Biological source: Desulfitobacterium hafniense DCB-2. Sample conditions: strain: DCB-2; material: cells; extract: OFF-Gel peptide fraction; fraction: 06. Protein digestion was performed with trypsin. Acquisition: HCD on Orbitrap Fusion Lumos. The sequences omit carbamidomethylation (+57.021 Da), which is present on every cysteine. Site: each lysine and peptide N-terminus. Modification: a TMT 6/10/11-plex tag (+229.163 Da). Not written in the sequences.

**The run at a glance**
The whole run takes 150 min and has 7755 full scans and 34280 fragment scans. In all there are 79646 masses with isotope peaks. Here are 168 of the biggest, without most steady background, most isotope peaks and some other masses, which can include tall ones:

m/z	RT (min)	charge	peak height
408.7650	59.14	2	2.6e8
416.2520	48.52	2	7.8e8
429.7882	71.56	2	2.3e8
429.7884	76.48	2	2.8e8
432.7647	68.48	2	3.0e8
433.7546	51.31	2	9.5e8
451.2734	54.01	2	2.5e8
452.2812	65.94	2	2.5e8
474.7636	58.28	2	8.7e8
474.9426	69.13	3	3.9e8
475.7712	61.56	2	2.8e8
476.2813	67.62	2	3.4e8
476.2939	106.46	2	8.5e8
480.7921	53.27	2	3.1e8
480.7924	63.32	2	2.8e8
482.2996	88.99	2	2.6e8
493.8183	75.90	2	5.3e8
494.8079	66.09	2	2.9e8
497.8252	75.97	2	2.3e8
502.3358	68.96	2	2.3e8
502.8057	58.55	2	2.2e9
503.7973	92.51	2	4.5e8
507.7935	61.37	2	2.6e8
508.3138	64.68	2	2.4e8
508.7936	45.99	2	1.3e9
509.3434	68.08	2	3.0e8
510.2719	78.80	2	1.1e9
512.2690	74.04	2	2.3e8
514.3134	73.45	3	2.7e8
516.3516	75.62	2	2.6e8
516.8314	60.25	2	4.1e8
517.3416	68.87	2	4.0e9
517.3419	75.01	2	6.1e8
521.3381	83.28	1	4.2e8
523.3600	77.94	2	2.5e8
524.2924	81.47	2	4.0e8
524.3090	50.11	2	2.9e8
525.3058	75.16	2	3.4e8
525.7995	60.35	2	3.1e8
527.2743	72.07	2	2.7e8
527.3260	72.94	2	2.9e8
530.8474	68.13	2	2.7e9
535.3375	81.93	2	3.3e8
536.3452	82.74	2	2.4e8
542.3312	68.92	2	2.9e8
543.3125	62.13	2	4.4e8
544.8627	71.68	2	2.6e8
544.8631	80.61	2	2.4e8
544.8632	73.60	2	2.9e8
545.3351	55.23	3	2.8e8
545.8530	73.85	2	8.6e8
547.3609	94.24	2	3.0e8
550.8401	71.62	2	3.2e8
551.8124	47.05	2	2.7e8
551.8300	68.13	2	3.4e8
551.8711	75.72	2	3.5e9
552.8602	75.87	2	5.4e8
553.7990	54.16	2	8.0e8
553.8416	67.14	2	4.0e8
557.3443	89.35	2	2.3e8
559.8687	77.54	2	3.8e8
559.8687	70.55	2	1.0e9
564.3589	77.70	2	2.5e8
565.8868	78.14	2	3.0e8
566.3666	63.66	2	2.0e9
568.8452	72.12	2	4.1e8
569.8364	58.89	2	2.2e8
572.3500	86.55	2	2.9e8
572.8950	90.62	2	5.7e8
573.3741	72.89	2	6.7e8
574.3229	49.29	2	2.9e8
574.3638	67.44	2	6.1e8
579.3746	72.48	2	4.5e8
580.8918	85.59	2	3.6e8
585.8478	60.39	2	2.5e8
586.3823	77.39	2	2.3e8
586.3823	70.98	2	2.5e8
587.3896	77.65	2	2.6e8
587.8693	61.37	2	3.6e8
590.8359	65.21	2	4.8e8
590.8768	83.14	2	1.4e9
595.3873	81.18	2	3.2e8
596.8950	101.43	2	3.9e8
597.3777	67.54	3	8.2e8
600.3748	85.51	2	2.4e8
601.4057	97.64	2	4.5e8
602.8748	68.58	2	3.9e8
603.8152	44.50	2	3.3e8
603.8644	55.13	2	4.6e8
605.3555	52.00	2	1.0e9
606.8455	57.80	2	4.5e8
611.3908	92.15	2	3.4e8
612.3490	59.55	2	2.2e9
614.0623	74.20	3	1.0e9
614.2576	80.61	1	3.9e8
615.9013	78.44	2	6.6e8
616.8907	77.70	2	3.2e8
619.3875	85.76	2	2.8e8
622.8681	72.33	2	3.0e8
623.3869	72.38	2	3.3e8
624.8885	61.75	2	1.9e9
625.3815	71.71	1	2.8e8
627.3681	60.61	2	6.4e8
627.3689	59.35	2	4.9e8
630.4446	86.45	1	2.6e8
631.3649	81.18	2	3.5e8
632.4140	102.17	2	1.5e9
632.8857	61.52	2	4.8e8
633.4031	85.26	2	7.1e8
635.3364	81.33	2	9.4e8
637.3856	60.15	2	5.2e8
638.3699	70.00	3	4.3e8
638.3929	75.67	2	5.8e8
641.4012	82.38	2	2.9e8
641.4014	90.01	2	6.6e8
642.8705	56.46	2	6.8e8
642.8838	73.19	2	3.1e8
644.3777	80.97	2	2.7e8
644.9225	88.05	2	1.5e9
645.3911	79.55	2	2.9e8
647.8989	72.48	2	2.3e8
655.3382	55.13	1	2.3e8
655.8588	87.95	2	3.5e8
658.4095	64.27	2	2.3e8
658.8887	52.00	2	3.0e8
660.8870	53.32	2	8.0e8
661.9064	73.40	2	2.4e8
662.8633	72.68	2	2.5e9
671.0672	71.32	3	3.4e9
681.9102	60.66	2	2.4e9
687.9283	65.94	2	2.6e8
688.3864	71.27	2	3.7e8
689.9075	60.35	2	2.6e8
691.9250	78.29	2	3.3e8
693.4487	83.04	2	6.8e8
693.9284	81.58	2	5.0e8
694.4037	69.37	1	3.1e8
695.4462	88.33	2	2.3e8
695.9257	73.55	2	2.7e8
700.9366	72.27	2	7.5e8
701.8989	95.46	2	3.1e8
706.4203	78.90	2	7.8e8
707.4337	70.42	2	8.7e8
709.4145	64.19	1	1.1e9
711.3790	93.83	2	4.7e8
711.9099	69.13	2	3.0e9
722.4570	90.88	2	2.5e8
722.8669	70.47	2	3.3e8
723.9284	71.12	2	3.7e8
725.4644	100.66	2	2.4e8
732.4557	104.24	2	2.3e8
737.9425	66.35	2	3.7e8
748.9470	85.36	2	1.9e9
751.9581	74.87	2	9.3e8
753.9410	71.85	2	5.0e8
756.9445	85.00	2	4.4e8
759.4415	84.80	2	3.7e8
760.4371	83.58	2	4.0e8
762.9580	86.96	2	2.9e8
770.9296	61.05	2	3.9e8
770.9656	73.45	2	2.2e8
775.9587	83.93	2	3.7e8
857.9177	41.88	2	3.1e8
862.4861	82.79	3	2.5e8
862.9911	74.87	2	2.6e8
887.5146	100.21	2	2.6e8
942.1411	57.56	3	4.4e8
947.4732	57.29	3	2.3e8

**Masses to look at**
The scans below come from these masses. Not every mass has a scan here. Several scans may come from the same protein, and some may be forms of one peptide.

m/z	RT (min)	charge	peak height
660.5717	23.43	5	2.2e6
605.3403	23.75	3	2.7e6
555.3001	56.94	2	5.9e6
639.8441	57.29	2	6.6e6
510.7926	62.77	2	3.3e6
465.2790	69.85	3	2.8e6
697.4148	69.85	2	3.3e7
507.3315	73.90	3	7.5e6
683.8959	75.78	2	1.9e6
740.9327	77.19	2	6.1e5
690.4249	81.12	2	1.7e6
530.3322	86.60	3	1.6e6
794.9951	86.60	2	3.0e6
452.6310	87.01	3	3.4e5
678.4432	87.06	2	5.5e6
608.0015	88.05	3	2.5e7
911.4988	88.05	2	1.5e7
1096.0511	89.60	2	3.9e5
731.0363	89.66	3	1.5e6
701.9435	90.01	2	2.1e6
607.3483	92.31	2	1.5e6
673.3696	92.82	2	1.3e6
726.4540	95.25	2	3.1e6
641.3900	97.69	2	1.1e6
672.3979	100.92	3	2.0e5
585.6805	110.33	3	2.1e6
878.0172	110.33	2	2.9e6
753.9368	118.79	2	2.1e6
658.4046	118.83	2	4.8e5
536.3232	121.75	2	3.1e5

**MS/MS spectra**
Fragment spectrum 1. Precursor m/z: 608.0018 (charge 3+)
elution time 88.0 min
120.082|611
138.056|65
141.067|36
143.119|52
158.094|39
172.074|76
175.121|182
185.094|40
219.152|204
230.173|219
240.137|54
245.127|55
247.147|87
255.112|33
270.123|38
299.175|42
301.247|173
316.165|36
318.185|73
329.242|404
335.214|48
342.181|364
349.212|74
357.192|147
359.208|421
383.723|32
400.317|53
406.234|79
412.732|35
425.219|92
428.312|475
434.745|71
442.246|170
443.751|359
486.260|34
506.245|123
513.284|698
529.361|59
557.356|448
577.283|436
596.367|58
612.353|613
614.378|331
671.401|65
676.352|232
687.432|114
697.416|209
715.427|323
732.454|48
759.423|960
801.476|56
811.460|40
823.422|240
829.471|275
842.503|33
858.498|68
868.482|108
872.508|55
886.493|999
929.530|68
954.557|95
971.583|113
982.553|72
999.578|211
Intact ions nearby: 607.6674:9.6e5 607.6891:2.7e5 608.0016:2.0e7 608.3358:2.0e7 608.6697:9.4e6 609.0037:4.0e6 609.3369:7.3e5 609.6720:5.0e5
Best hit: VVEGTNGLFVAM[Oxidation]PSR - near certain
Protein: Putative septation protein SpoVG (spoVG, B8FY54)
Assignments: 886.493 -> b7, 759.423 -> y7-64, 513.284 -> y5-64, 612.353 -> y6-64, 120.082 -> Imm-F, 428.312 -> b2, 557.356 -> b3, 577.283 -> y5, 359.208 -> y3, 329.242 -> b1, 342.181 -> y3-17, 614.378 -> b4, 715.427 -> b5, 829.471 -> b6, 823.422 -> y7, 676.352 -> y6, 230.173 -> intact tag, 999.578 -> b8, 697.416 -> b5-18, 219.152 -> int(FV-28), 175.121 -> y1, 301.247 -> a1, 442.246 -> y4-64, 506.245 -> y4, 687.432 -> a5, 971.583 -> a8, 868.482 -> b7-18, 247.147 -> int(FV), 172.074 -> int(NG), 318.185 -> int(GLF), 982.553 -> b8-17, 929.530 -> y9-64, 858.498 -> a7, 529.361 -> a3, 596.367 -> b4-18, 801.476 -> a6, 872.508 -> y8-64, 245.127 -> y2-17, 400.317 -> a2, 811.460 -> b6-18, 185.094 -> int(PS), 158.094 -> y1-17

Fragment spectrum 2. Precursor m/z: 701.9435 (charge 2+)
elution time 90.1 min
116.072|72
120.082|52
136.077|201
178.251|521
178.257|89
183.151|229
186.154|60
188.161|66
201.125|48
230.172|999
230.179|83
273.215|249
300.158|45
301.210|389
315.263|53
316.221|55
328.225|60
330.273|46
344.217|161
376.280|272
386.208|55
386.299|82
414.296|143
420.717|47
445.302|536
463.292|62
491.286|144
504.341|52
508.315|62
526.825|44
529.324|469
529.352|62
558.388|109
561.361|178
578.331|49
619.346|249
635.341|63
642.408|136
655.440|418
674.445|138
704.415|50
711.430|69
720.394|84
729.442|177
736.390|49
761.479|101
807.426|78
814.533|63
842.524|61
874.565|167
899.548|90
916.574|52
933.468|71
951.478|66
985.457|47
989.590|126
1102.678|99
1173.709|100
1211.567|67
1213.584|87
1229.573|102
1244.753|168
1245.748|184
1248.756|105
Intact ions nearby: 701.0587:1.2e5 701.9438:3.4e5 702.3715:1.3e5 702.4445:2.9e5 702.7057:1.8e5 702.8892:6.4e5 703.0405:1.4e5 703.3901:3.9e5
Best hit: AIDLSLGQK - near certain
Protein: ATP-dependent helicase/nuclease subunit A (addA, B8FXD7)
Assignments: 230.172 -> intact tag, 529.324 -> b3, 301.210 -> b1, 376.280 -> y1, 273.215 -> a1, 561.361 -> y3, 729.442 -> b5, 874.565 -> y6, 414.296 -> b2, 674.445 -> y4, 642.408 -> b4, 989.590 -> y7, 761.479 -> y5, 1102.678 -> y8, 899.548 -> b7, 386.299 -> a2, 711.430 -> b5-18, 814.533 -> a6, 842.524 -> b6, 386.208 -> int(SLGQ), 504.341 -> y2

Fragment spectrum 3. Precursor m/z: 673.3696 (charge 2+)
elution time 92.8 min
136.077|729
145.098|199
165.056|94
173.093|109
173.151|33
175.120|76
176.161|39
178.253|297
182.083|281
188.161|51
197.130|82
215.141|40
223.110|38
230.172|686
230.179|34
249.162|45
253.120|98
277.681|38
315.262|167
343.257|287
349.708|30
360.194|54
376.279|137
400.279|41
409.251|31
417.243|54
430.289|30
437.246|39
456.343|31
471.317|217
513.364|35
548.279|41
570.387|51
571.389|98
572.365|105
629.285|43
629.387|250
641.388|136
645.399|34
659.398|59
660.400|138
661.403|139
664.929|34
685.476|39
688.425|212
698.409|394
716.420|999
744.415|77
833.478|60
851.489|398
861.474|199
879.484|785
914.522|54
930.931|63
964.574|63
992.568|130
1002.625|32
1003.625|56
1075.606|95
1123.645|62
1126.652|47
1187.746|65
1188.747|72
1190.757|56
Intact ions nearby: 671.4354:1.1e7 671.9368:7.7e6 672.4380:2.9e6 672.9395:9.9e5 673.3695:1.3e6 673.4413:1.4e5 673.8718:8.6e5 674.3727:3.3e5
Best hit: IQTGSYITAY - near certain
Protein: UDP-3-O-(3-hydroxymyristoyl)-like protein (Dhaf_4502, B8FWK5)
Assignments: 716.420 -> b5, 879.484 -> b6, 136.077 -> Imm-Y, 230.172 -> intact tag, 851.489 -> a6, 698.409 -> b5-18, 343.257 -> b1, 182.083 -> y1, 629.387 -> b4, 471.317 -> b2, 688.425 -> a5, 861.474 -> b6-18, 145.098 -> int(TA-28), 315.262 -> a1, 992.568 -> b7, 173.093 -> int(TA), 572.365 -> b3, 253.120 -> y2, 1075.606 -> b8-18, 197.130 -> int(IT-18), 964.574 -> a7, 215.141 -> int(IT)

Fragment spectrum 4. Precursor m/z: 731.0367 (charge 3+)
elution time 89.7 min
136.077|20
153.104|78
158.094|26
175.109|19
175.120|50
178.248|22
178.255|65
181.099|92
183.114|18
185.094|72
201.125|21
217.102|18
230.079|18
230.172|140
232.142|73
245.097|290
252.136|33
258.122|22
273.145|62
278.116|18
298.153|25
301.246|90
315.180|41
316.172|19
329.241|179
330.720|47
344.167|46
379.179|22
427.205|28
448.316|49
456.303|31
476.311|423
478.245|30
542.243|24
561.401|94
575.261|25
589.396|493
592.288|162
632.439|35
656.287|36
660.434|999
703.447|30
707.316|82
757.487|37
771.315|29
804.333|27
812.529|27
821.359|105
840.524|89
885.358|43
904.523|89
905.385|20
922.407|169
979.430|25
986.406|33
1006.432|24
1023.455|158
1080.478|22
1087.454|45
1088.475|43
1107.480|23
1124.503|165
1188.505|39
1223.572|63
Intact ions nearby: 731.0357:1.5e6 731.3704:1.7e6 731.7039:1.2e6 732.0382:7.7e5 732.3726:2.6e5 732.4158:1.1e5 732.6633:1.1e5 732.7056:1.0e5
Best hit: VFIAPM[Oxidation]VTTTNDNYM[Oxidation]GR - near certain
Protein: UDP-3-O-(3-hydroxymyristoyl)-like protein (Dhaf_4502, B8FWK5)
Assignments: 660.434 -> b4, 589.396 -> b3, 476.311 -> b2, 245.097 -> int(PM[Oxidation]), 329.241 -> b1, 922.407 -> y8-64, 1124.503 -> y10-64, 592.288 -> y5-64, 1023.455 -> y9-64, 230.172 -> intact tag, 821.359 -> y7-64, 561.401 -> a3, 301.246 -> a1, 840.524 -> b6-64, 904.523 -> b6, 707.316 -> y6-64, 232.142 -> y2, 1223.572 -> y11-64, 175.120 -> y1, 448.316 -> a2, 344.167 -> int(PM[Oxidation]V), 1087.454 -> y9, 885.358 -> y7, 315.180 -> y3-64, 1188.505 -> y10, 757.487 -> b5, 656.287 -> y5, 632.439 -> a4, 986.406 -> y8, 478.245 -> y4-64, 771.315 -> y6, 158.094 -> y1-17, 542.243 -> y4, 379.179 -> y3, 201.125 -> int(VT), 136.077 -> Imm-Y, 183.114 -> int(VT-18), 230.079 -> int(ND), 217.102 -> int(PM[Oxidation]-28), 278.116 -> int(NY)

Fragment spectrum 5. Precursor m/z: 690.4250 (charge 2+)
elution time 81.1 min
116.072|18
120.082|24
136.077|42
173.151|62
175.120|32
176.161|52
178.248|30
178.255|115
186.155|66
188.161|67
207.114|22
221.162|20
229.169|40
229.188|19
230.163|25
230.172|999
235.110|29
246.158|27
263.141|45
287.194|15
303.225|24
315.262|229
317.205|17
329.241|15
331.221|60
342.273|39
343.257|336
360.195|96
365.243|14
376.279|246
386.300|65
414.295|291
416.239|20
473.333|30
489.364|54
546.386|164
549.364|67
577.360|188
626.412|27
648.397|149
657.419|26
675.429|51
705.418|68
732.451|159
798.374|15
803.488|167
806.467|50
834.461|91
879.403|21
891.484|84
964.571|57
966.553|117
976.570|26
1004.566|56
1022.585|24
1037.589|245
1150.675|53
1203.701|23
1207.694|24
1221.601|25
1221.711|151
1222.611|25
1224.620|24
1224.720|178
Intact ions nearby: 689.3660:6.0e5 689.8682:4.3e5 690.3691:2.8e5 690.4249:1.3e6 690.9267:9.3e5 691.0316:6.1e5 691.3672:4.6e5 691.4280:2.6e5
Best hit: IAYAGEGLK - near certain
Protein: Ferredoxin (Dhaf_4322, B8FUQ7)
Assignments: 230.172 -> intact tag, 343.257 -> b1, 414.295 -> b2, 376.279 -> y1, 1037.589 -> y8, 315.262 -> a1, 577.360 -> b3, 803.488 -> y6, 546.386 -> y3, 732.451 -> y5, 648.397 -> b4, 966.553 -> y7, 834.461 -> b6, 891.484 -> b7, 705.418 -> b5, 549.364 -> a3, 386.300 -> a2, 1004.566 -> b8, 489.364 -> y2, 675.429 -> y4, 806.467 -> a6, 136.077 -> Imm-Y, 235.110 -> int(AY), 657.419 -> y4-18, 976.570 -> a8, 207.114 -> int(AY-28)

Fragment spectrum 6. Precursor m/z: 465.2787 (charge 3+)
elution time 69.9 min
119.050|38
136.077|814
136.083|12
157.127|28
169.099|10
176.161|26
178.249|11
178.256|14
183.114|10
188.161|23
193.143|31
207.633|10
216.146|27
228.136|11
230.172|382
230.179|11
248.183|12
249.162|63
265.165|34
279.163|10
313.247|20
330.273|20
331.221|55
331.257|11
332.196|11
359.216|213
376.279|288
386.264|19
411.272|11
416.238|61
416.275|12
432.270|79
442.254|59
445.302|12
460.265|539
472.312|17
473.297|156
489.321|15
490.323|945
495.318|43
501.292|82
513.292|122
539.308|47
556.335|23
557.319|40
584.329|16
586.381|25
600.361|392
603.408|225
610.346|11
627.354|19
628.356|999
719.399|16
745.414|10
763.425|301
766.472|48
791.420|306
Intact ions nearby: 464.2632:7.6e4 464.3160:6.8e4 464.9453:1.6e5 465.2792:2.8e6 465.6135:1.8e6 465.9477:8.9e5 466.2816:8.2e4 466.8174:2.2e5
Best hit: ETPAYINK - near certain
Protein: FMN-binding domain protein (Dhaf_0717, B8FVZ5)
Assignments: 628.356 -> b4, 490.323 -> y2, 136.077 -> Imm-Y, 460.265 -> b2, 600.361 -> a4, 230.172 -> intact tag, 791.420 -> b5, 763.425 -> a5, 376.279 -> y1, 603.408 -> y3, 359.216 -> b1, 473.297 -> y2-17, 432.270 -> a2, 442.254 -> b2-18, 331.221 -> a1, 766.472 -> y4, 539.308 -> b3-18, 557.319 -> b3, 586.381 -> y3-17, 472.312 -> y2-18, 610.346 -> b4-18, 228.136 -> int(IN), 169.099 -> int(PA)

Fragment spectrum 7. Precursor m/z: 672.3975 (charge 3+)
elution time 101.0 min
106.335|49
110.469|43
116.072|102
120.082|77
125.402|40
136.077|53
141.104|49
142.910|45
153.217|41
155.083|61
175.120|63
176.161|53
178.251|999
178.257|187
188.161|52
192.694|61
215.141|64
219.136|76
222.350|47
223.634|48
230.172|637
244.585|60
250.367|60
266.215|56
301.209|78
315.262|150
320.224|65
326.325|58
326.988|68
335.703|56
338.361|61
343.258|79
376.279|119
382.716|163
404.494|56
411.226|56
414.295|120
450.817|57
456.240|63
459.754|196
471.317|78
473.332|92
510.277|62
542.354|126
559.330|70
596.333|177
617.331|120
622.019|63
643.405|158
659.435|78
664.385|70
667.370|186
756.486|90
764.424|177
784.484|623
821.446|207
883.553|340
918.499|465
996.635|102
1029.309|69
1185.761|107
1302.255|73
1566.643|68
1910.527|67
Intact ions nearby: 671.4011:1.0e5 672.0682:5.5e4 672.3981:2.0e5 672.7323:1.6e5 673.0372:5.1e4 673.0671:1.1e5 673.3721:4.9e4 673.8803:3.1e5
Best hit: ALGAELVLTPGPAGM[Dioxidation]K - very likely
Protein: cysteine synthase (Dhaf_1149, B8G0Z3)
Assignments: 230.172 -> intact tag, 784.484 -> b6, 918.499 -> y7, 883.553 -> b7, 821.446 -> y6, 459.754 -> y7(2+), 667.370 -> y4, 764.424 -> y5, 596.333 -> y3, 382.716 -> y5(2+), 542.354 -> b4, 414.295 -> b2, 376.279 -> y1, 996.635 -> b8, 756.486 -> a6, 471.317 -> b3, 301.209 -> b1, 664.385 -> y11-17(2+), 215.141 -> int(LT), 510.277 -> y8(2+), 155.083 -> int(PG), 411.226 -> y6(2+)

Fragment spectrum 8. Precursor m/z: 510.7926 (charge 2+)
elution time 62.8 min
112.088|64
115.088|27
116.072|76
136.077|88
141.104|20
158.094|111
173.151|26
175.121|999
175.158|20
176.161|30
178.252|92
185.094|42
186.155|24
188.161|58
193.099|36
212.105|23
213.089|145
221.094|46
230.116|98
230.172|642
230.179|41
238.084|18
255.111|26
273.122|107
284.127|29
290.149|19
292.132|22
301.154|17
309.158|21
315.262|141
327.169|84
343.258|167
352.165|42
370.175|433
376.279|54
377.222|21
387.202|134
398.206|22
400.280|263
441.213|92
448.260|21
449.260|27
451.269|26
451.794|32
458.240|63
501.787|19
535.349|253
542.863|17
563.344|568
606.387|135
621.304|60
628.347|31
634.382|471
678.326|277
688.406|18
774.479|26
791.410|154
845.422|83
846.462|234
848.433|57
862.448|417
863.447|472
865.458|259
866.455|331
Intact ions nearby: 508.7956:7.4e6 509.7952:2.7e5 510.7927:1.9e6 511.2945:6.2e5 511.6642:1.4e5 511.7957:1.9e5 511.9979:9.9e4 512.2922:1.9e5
Best hit: LGYAPDR - near certain
Protein: DNA primase (dnaG, B8FTY2)
Assignments: 175.121 -> y1, 230.172 -> intact tag, 563.344 -> b3, 634.382 -> b4, 370.175 -> y3-17, 678.326 -> y6, 400.280 -> b2, 535.349 -> a3, 846.462 -> b6, 343.258 -> b1, 213.089 -> int(PD), 315.262 -> a1, 606.387 -> a4, 387.202 -> y3, 158.094 -> y1-17, 273.122 -> y2-17, 441.213 -> y4-17, 136.077 -> Imm-Y, 112.088 -> Imm-R-17, 458.240 -> y4, 621.304 -> y5, 221.094 -> int(GY), 185.094 -> int(PD-28), 193.099 -> int(GY-28), 284.127 -> int(APD), 292.132 -> int(GYA), 290.149 -> y2, 501.787 -> precursor-18(2+)

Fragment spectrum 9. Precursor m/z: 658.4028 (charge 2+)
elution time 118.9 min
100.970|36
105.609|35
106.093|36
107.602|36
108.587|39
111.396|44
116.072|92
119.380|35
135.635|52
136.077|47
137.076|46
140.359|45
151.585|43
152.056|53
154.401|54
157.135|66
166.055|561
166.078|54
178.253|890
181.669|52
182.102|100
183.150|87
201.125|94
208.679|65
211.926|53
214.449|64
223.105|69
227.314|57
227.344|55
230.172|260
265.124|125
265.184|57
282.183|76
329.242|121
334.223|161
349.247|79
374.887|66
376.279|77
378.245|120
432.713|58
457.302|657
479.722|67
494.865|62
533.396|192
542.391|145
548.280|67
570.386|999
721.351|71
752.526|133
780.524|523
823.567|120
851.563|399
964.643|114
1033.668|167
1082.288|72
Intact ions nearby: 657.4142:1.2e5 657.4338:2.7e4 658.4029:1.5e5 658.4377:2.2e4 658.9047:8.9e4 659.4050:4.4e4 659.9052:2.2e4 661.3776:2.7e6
Best hit: VQLPLALSVM[Oxidation] - near certain
Protein: Binding-protein-dependent transport systems inner membrane component (Dhaf_2803, B8FXA8)
Assignments: 570.386 -> b3, 457.302 -> b2, 166.055 -> y1, 780.524 -> b5, 851.563 -> b6, 230.172 -> intact tag, 1033.668 -> b8-18, 542.391 -> a3, 752.526 -> a5, 265.124 -> y2, 329.242 -> b1, 823.567 -> a6, 964.643 -> b7, 201.125 -> y2-64, 282.183 -> int(PLA)

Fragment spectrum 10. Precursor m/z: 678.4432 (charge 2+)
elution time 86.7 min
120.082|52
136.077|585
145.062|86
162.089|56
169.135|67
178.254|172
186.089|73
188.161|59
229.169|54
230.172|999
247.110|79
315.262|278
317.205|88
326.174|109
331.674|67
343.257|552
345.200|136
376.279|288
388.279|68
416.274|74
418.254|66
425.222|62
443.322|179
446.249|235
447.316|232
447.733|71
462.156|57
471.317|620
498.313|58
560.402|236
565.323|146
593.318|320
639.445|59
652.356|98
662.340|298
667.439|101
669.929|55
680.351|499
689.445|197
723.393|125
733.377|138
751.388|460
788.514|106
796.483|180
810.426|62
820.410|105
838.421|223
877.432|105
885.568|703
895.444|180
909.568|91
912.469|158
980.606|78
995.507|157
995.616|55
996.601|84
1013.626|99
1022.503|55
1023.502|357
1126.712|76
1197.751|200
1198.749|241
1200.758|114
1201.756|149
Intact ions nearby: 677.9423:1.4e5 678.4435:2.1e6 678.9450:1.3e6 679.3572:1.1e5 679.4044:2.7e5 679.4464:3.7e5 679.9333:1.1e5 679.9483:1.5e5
Best hit: LQPVELAK - near certain
Protein: FHA domain containing protein (Dhaf_3849, B8FS77)
Assignments: 230.172 -> intact tag, 885.568 -> y6, 471.317 -> b2, 343.257 -> b1, 376.279 -> y1, 315.262 -> a1, 560.402 -> y3, 447.316 -> y2, 689.445 -> y4, 796.483 -> b5, 443.322 -> a2, 326.174 -> int(PVE), 788.514 -> y5, 667.439 -> b4, 1013.626 -> y7, 909.568 -> b6, 996.601 -> y7-17, 980.606 -> b7, 639.445 -> a4, 498.313 -> y7-18(2+), 995.616 -> y7-18, 669.929 -> precursor-17(2+)

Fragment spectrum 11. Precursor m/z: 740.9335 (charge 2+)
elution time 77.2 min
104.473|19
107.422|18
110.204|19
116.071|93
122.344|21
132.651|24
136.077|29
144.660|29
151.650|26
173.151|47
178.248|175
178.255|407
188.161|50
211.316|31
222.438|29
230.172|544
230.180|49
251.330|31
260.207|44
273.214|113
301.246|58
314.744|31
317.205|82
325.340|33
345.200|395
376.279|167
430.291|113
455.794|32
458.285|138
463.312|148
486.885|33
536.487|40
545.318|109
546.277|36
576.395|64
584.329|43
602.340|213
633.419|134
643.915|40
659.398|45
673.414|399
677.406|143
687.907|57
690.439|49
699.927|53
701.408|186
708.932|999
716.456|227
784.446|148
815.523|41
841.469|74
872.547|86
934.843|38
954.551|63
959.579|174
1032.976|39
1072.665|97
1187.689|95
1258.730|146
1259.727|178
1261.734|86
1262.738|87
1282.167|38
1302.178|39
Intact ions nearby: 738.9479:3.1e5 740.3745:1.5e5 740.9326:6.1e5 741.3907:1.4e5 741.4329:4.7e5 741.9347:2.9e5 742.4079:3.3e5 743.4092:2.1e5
Best hit: DISGVM[Oxidation]GISK - near certain
Protein: Transcriptional regulator, TetR family (Dhaf_1960, B8FR85)
Assignments: 708.932 -> precursor-64(2+), 230.172 -> intact tag, 673.414 -> a5, 345.200 -> b1, 716.456 -> y5-64, 602.340 -> b4, 701.408 -> b5, 959.579 -> y8-64, 376.279 -> y1, 784.446 -> b6-64, 463.312 -> y2, 458.285 -> b2, 633.419 -> y4, 430.291 -> a2, 545.318 -> b3, 1072.665 -> y9-64, 872.547 -> y7-64, 317.205 -> a1, 841.469 -> b7-64, 576.395 -> y3, 954.551 -> b8-64, 584.329 -> b4-18, 815.523 -> y6-64

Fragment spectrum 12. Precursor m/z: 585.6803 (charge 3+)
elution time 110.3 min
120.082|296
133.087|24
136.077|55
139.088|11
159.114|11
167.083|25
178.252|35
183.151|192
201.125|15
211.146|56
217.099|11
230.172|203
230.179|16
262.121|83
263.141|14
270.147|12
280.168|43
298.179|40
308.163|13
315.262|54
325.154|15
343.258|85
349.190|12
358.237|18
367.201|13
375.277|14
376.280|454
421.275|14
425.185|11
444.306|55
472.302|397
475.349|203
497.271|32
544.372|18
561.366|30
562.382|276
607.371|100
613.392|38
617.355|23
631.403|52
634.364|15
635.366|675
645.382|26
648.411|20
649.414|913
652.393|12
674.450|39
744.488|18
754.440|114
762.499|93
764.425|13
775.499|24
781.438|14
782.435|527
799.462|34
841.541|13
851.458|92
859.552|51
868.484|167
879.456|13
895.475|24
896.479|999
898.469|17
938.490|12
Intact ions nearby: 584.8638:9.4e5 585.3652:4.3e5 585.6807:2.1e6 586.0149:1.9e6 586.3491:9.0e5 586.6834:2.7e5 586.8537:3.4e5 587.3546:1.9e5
Best hit: LEYFNPLSSVK - near certain
Protein: cysteine synthase (Dhaf_1149, B8G0Z3)
Assignments: 896.479 -> b5, 649.414 -> y4, 635.366 -> b3, 782.435 -> b4, 376.280 -> y1, 472.302 -> b2, 120.082 -> Imm-F, 562.382 -> y3, 475.349 -> y2, 230.172 -> intact tag, 183.151 -> int(PL-28), 868.484 -> a5, 754.440 -> a4, 607.371 -> a3, 762.499 -> y5, 343.258 -> b1, 262.121 -> int(FN), 211.146 -> int(PL), 136.077 -> Imm-Y, 444.306 -> a2, 315.262 -> a1, 631.403 -> y4-18, 859.552 -> y6, 280.168 -> int(PLS-18), 298.179 -> int(PLS), 617.355 -> b3-18, 744.488 -> y5-18, 544.372 -> y3-18, 201.125 -> int(LS), 421.275 -> y6-18(2+), 764.425 -> b4-18, 841.541 -> y6-18, 879.456 -> b5-17, 425.185 -> int(YFN)

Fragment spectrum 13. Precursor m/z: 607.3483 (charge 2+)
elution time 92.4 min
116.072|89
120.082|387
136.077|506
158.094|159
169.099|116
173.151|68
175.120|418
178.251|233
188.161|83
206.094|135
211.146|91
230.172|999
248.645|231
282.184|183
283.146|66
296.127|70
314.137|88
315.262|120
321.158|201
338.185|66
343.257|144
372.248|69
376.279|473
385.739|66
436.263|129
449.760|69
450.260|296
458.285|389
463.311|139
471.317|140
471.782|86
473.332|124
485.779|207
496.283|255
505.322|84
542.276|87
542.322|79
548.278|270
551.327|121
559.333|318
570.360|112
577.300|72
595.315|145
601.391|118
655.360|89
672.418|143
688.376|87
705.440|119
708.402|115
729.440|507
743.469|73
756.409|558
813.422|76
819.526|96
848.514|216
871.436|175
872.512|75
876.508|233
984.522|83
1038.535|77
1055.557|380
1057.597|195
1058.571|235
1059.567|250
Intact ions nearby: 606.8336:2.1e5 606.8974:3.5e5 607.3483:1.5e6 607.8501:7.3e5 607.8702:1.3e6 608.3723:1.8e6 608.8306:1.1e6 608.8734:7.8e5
Best hit: LDTIGFYR - near certain
Protein: CoA-substrate-specific enzyme activase (Dhaf_4398, B8FVK1)
Assignments: 230.172 -> intact tag, 756.409 -> y6, 729.440 -> b5, 136.077 -> Imm-Y, 175.120 -> y1, 458.285 -> b2, 120.082 -> Imm-F, 559.333 -> b3, 876.508 -> b6, 848.514 -> a6, 321.158 -> y2-17, 871.436 -> y7, 158.094 -> y1-17, 343.257 -> b1, 672.418 -> b4, 315.262 -> a1, 655.360 -> y5, 542.276 -> y4, 338.185 -> y2

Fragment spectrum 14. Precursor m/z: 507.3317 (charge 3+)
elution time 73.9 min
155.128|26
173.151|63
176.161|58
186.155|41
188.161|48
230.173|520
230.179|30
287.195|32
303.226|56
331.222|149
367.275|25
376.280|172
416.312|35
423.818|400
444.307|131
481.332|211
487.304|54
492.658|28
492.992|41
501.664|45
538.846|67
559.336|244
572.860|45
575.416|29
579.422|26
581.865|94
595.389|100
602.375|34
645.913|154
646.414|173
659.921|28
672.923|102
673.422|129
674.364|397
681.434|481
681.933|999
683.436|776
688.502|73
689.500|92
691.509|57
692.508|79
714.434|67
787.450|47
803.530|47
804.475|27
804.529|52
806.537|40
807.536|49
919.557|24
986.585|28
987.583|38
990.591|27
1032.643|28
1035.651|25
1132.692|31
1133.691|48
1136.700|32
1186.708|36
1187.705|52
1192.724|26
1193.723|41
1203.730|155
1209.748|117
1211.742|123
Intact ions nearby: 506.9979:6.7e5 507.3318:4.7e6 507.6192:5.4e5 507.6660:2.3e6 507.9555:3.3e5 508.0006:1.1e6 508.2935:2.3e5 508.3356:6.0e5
Best hit: TLDDLKK - near certain
Protein: Antitoxin (Dhaf_3301, B8G2G9)
Assignments: 230.173 -> intact tag, 423.818 -> y3(2+), 674.364 -> b4, 559.336 -> b3, 481.332 -> y4(2+), 376.280 -> y1, 331.222 -> b1, 444.307 -> b2, 595.389 -> y6(2+), 538.846 -> y5(2+), 303.226 -> a1, 787.450 -> b5, 572.860 -> b6(2+), 416.312 -> a2, 367.275 -> y2(2+)

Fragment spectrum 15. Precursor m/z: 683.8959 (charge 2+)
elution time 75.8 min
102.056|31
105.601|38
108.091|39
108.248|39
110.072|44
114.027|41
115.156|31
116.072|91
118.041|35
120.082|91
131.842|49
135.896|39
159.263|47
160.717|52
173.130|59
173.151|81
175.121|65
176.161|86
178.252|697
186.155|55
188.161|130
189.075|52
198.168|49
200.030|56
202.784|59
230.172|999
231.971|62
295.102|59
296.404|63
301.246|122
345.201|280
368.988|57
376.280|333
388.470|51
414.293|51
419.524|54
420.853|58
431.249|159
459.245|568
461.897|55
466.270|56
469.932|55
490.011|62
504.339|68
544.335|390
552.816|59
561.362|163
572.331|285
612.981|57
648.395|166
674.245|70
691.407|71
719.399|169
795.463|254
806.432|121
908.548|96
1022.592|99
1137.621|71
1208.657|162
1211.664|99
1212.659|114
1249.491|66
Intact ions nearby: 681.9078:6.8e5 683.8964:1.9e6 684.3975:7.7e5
Best hit: DNIFSGQK - near certain
Protein: Iron-containing alcohol dehydrogenase (Dhaf_0588, B8FV08)
Assignments: 230.172 -> intact tag, 459.245 -> b2, 544.335 -> a3, 376.280 -> y1, 572.331 -> b3, 345.201 -> b1, 795.463 -> y5, 719.399 -> b4, 648.395 -> y4, 561.362 -> y3, 431.249 -> a2, 806.432 -> b5, 1022.592 -> y7, 908.548 -> y6, 120.082 -> Imm-F, 691.407 -> a4, 504.339 -> y2

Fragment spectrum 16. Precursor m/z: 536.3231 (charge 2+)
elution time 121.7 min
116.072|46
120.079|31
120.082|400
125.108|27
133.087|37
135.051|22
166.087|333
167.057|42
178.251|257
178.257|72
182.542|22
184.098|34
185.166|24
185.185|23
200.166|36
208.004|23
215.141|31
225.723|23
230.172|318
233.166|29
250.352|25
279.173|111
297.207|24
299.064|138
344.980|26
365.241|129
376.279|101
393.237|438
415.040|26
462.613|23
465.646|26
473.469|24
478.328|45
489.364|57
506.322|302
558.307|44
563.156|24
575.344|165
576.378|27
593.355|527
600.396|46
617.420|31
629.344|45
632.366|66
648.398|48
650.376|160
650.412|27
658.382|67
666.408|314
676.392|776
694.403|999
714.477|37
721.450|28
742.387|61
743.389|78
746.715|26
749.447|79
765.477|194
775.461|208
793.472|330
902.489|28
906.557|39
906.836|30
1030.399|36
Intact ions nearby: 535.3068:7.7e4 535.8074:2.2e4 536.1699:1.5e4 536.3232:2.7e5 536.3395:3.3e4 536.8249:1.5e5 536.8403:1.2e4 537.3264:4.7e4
Best hit: YLSTVLF - near certain
Protein: cysteine synthase (Dhaf_1149, B8G0Z3)
Assignments: 694.403 -> b4, 676.392 -> b4-18, 593.355 -> b3, 393.237 -> b1, 120.082 -> Imm-F, 166.087 -> y1, 793.472 -> b5, 230.172 -> intact tag, 666.408 -> a4, 506.322 -> b2, 775.461 -> b5-18, 765.477 -> a5, 575.344 -> b3-18, 365.241 -> a1, 279.173 -> y2, 478.328 -> a2, 906.557 -> b6

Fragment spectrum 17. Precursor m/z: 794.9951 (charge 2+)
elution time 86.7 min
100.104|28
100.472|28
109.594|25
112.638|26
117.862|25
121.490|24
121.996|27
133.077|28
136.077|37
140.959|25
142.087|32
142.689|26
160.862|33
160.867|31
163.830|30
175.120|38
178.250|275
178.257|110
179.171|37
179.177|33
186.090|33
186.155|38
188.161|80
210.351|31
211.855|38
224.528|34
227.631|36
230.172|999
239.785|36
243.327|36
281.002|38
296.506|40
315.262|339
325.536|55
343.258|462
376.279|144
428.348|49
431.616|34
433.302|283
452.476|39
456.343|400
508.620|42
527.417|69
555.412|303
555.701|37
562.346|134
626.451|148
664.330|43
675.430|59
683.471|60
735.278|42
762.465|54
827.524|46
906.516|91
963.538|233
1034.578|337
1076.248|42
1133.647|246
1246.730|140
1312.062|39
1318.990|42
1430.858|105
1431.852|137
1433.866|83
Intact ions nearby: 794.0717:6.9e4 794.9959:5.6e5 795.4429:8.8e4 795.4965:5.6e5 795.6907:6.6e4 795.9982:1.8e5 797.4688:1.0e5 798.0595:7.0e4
Best hit: IIVAGGSSLEGK - near certain
Protein: UDP-N-acetylglucosamine 1-carboxyvinyltransferase (murA, B8FZ31)
Assignments: 230.172 -> intact tag, 343.258 -> b1, 456.343 -> b2, 315.262 -> a1, 1034.578 -> y9, 555.412 -> b3, 433.302 -> y2, 1133.647 -> y10, 963.538 -> y8, 626.451 -> b4, 376.279 -> y1, 1246.730 -> y11, 562.346 -> y3, 906.516 -> y7, 527.417 -> a3, 683.471 -> b5, 675.430 -> y4, 762.465 -> y5, 428.348 -> a2, 827.524 -> b7, 186.090 -> int(AGG)

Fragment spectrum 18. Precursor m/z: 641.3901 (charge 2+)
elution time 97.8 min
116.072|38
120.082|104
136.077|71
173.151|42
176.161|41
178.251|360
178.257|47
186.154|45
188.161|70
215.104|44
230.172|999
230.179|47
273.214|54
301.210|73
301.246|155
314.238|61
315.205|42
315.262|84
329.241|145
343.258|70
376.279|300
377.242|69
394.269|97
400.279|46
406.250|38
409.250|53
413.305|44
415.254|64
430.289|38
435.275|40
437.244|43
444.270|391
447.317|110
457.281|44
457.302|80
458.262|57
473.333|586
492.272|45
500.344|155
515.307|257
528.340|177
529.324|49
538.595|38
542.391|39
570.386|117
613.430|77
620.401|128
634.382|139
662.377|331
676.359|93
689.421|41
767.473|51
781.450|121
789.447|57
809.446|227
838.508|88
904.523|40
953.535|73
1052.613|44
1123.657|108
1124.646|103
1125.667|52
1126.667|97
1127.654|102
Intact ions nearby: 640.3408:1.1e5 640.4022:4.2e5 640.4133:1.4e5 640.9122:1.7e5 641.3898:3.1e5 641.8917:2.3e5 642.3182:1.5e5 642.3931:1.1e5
Best hit: VDAFFPK - near certain
Protein: ATP-dependent helicase/nuclease subunit A (addA, B8FXD7)
Assignments: 230.172 -> intact tag, 473.333 -> y2, 444.270 -> b2, 662.377 -> b4, 376.279 -> y1, 515.307 -> b3, 809.446 -> b5, 301.246 -> a1, 329.241 -> b1, 634.382 -> a4, 620.401 -> y3, 781.450 -> a5, 120.082 -> Imm-F, 838.508 -> y5, 953.535 -> y6, 767.473 -> y4

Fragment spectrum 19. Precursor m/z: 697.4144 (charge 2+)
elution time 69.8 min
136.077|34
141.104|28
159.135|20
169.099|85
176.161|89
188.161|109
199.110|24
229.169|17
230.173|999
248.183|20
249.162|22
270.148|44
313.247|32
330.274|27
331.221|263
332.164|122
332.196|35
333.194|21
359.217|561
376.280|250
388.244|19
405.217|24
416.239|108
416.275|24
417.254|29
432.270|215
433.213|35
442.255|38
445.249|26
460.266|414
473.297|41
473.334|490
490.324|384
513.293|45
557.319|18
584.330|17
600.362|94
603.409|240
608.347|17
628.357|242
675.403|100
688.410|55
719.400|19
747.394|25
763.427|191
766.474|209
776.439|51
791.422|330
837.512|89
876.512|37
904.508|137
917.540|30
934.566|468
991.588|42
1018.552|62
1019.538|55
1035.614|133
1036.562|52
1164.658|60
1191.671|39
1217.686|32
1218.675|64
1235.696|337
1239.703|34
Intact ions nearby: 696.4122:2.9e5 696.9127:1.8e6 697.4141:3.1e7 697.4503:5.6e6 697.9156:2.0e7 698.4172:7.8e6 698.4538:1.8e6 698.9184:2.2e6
The same neutral mass as scan 6, in a different charge state and at about the same time. The peaks in common include scan 6's b2, b3, b4, b5, y1, y2, y3 and y4.
Best hit: ETPAYINK - near certain
Protein: FMN-binding domain protein (Dhaf_0717, B8FVZ5)
Assignments: 230.173 -> intact tag, 359.217 -> b1, 934.566 -> y6, 460.266 -> b2, 490.324 -> y2, 791.422 -> b5, 331.221 -> a1, 376.280 -> y1, 628.357 -> b4, 603.409 -> y3, 432.270 -> a2, 766.474 -> y4, 763.427 -> a5, 904.508 -> b6, 1035.614 -> y7, 332.164 -> int(PAY), 600.362 -> a4, 837.512 -> y5, 169.099 -> int(PA), 1018.552 -> b7, 688.410 -> precursor-18(2+), 270.148 -> int(TPA), 473.297 -> y2-17, 442.255 -> b2-18, 876.512 -> a6, 433.213 -> int(TPAY), 136.077 -> Imm-Y, 917.540 -> y6-17, 141.104 -> int(PA-28), 445.249 -> int(PAYI), 199.110 -> int(TP), 557.319 -> b3

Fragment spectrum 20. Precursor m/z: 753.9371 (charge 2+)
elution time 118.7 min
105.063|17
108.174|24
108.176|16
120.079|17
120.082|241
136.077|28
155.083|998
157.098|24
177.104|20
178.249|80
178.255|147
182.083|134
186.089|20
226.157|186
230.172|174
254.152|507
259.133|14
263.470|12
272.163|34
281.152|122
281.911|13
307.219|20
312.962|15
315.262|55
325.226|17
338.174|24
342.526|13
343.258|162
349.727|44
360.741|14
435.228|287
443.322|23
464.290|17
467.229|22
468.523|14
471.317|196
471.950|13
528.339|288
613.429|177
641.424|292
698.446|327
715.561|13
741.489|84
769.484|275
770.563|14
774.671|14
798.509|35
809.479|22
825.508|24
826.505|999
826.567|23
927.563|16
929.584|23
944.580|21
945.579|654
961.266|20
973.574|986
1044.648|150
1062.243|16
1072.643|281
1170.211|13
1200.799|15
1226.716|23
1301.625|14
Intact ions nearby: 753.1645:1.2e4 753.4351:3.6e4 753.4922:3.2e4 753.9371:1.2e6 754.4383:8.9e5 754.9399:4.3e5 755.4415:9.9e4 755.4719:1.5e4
Best hit: IQGIGAGFVPGVY - near certain
Protein: cysteine synthase (Dhaf_1149, B8G0Z3)
Assignments: 826.505 -> b7, 155.083 -> int(PG), 973.574 -> b8, 945.579 -> a8, 254.152 -> int(VPG), 698.446 -> b5, 641.424 -> b4, 528.339 -> b3, 435.228 -> y4, 1072.643 -> b9, 769.484 -> b6, 120.082 -> Imm-F, 471.317 -> b2, 613.429 -> a4, 230.172 -> intact tag, 343.258 -> b1, 1044.648 -> a9, 182.083 -> y1, 281.152 -> y2, 741.489 -> a6, 315.262 -> a1, 798.509 -> a7, 136.077 -> Imm-Y, 338.174 -> y3, 157.098 -> int(GV), 1226.716 -> b11, 443.322 -> a2, 809.479 -> b7-17, 186.089 -> int(QG)

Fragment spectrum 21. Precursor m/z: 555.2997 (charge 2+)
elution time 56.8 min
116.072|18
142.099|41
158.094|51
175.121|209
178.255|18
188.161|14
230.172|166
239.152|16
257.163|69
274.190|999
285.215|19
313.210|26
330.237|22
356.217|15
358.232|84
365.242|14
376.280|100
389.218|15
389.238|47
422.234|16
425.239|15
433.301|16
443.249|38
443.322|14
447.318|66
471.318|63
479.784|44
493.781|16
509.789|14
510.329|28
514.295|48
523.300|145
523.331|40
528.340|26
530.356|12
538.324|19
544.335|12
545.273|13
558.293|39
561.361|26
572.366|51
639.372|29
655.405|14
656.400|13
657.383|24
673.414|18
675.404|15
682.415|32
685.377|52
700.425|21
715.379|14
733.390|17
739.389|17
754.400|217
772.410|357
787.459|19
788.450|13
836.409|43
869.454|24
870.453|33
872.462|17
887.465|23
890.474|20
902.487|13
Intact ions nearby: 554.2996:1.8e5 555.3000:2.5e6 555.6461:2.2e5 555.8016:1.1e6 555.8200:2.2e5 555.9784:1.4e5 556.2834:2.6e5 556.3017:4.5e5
Best hit: M[Dioxidation]NITDVR - very likely
Protein: Putative septation protein SpoVG (spoVG, B8FY54)
Assignments: 274.190 -> y2, 175.121 -> y1, 230.172 -> intact tag, 257.163 -> y2-17, 158.094 -> y1-17, 836.409 -> b5, 389.218 -> y3

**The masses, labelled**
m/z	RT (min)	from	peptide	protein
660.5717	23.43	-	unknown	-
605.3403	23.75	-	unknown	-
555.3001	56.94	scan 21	M[Dioxidation]NITDVR	spoVG
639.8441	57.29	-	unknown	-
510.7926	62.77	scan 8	LGYAPDR	dnaG
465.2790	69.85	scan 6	ETPAYINK	FMN-binding domain protein (B8FVZ5)
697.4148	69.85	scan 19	ETPAYINK	FMN-binding domain protein (B8FVZ5)
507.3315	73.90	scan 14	TLDDLKK	Antitoxin (B8G2G9)
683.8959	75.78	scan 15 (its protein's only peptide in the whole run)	DNIFSGQK	Iron-containing alcohol dehydrogenase (B8FV08) (rests on one peptide)
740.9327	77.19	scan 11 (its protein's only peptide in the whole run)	DISGVM[Oxidation]GISK	Transcriptional regulator, TetR family (B8FR85) (rests on one peptide)
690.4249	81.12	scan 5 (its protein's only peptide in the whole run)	IAYAGEGLK	Ferredoxin (B8FUQ7) (rests on one peptide)
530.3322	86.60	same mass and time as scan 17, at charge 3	IIVAGGSSLEGK	murA
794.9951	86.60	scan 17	IIVAGGSSLEGK	murA
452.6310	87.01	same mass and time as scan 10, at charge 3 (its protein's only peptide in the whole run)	LQPVELAK	FHA domain containing protein (B8FS77) (rests on one peptide)
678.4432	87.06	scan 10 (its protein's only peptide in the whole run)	LQPVELAK	FHA domain containing protein (B8FS77) (rests on one peptide)
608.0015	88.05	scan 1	VVEGTNGLFVAM[Oxidation]PSR	spoVG
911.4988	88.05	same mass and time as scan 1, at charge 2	VVEGTNGLFVAM[Oxidation]PSR	spoVG
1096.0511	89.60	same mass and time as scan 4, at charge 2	VFIAPM[Oxidation]VTTTNDNYM[Oxidation]GR	UDP-3-O-(3-hydroxymyristoyl)-like protein (B8FWK5)
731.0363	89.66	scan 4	VFIAPM[Oxidation]VTTTNDNYM[Oxidation]GR	UDP-3-O-(3-hydroxymyristoyl)-like protein (B8FWK5)
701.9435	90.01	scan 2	AIDLSLGQK	addA
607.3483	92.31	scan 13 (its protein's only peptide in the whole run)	LDTIGFYR	CoA-substrate-specific enzyme activase (B8FVK1) (rests on one peptide)
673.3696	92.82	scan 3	IQTGSYITAY	UDP-3-O-(3-hydroxymyristoyl)-like protein (B8FWK5)
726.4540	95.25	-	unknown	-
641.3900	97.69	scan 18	VDAFFPK	addA
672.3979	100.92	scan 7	ALGAELVLTPGPAGM[Dioxidation]K	cysteine synthase (B8G0Z3)
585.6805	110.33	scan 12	LEYFNPLSSVK	cysteine synthase (B8G0Z3)
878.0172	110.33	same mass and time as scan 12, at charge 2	LEYFNPLSSVK	cysteine synthase (B8G0Z3)
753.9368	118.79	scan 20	IQGIGAGFVPGVY	cysteine synthase (B8G0Z3)
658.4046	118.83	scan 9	VQLPLALSVM[Oxidation]	Binding-protein-dependent transport systems inner membrane component (B8FXA8)
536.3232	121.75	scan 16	YLSTVLF	cysteine synthase (B8G0Z3)

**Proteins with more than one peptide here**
- Scans 1 and 21: 2 peptides of Putative septation protein SpoVG (spoVG, B8FY54). These scans cover residues 1-7 and 36-50 of its 84 residues.
- Scans 2 and 18: 2 peptides of ATP-dependent helicase/nuclease subunit A (addA, B8FXD7). These scans cover residues 547-555 and 779-785 of its 1392 residues.
- Scans 3 and 4: 2 peptides of UDP-3-O-(3-hydroxymyristoyl)-like protein (Dhaf_4502, B8FWK5). These scans cover residues 217-226 and 233-249 of its 322 residues.
- Scans 7, 12, 16 and 20: 4 peptides of cysteine synthase (Dhaf_1149, B8G0Z3). These scans cover residues 37-47, 111-126, 223-235 and 302-308 of its 311 residues.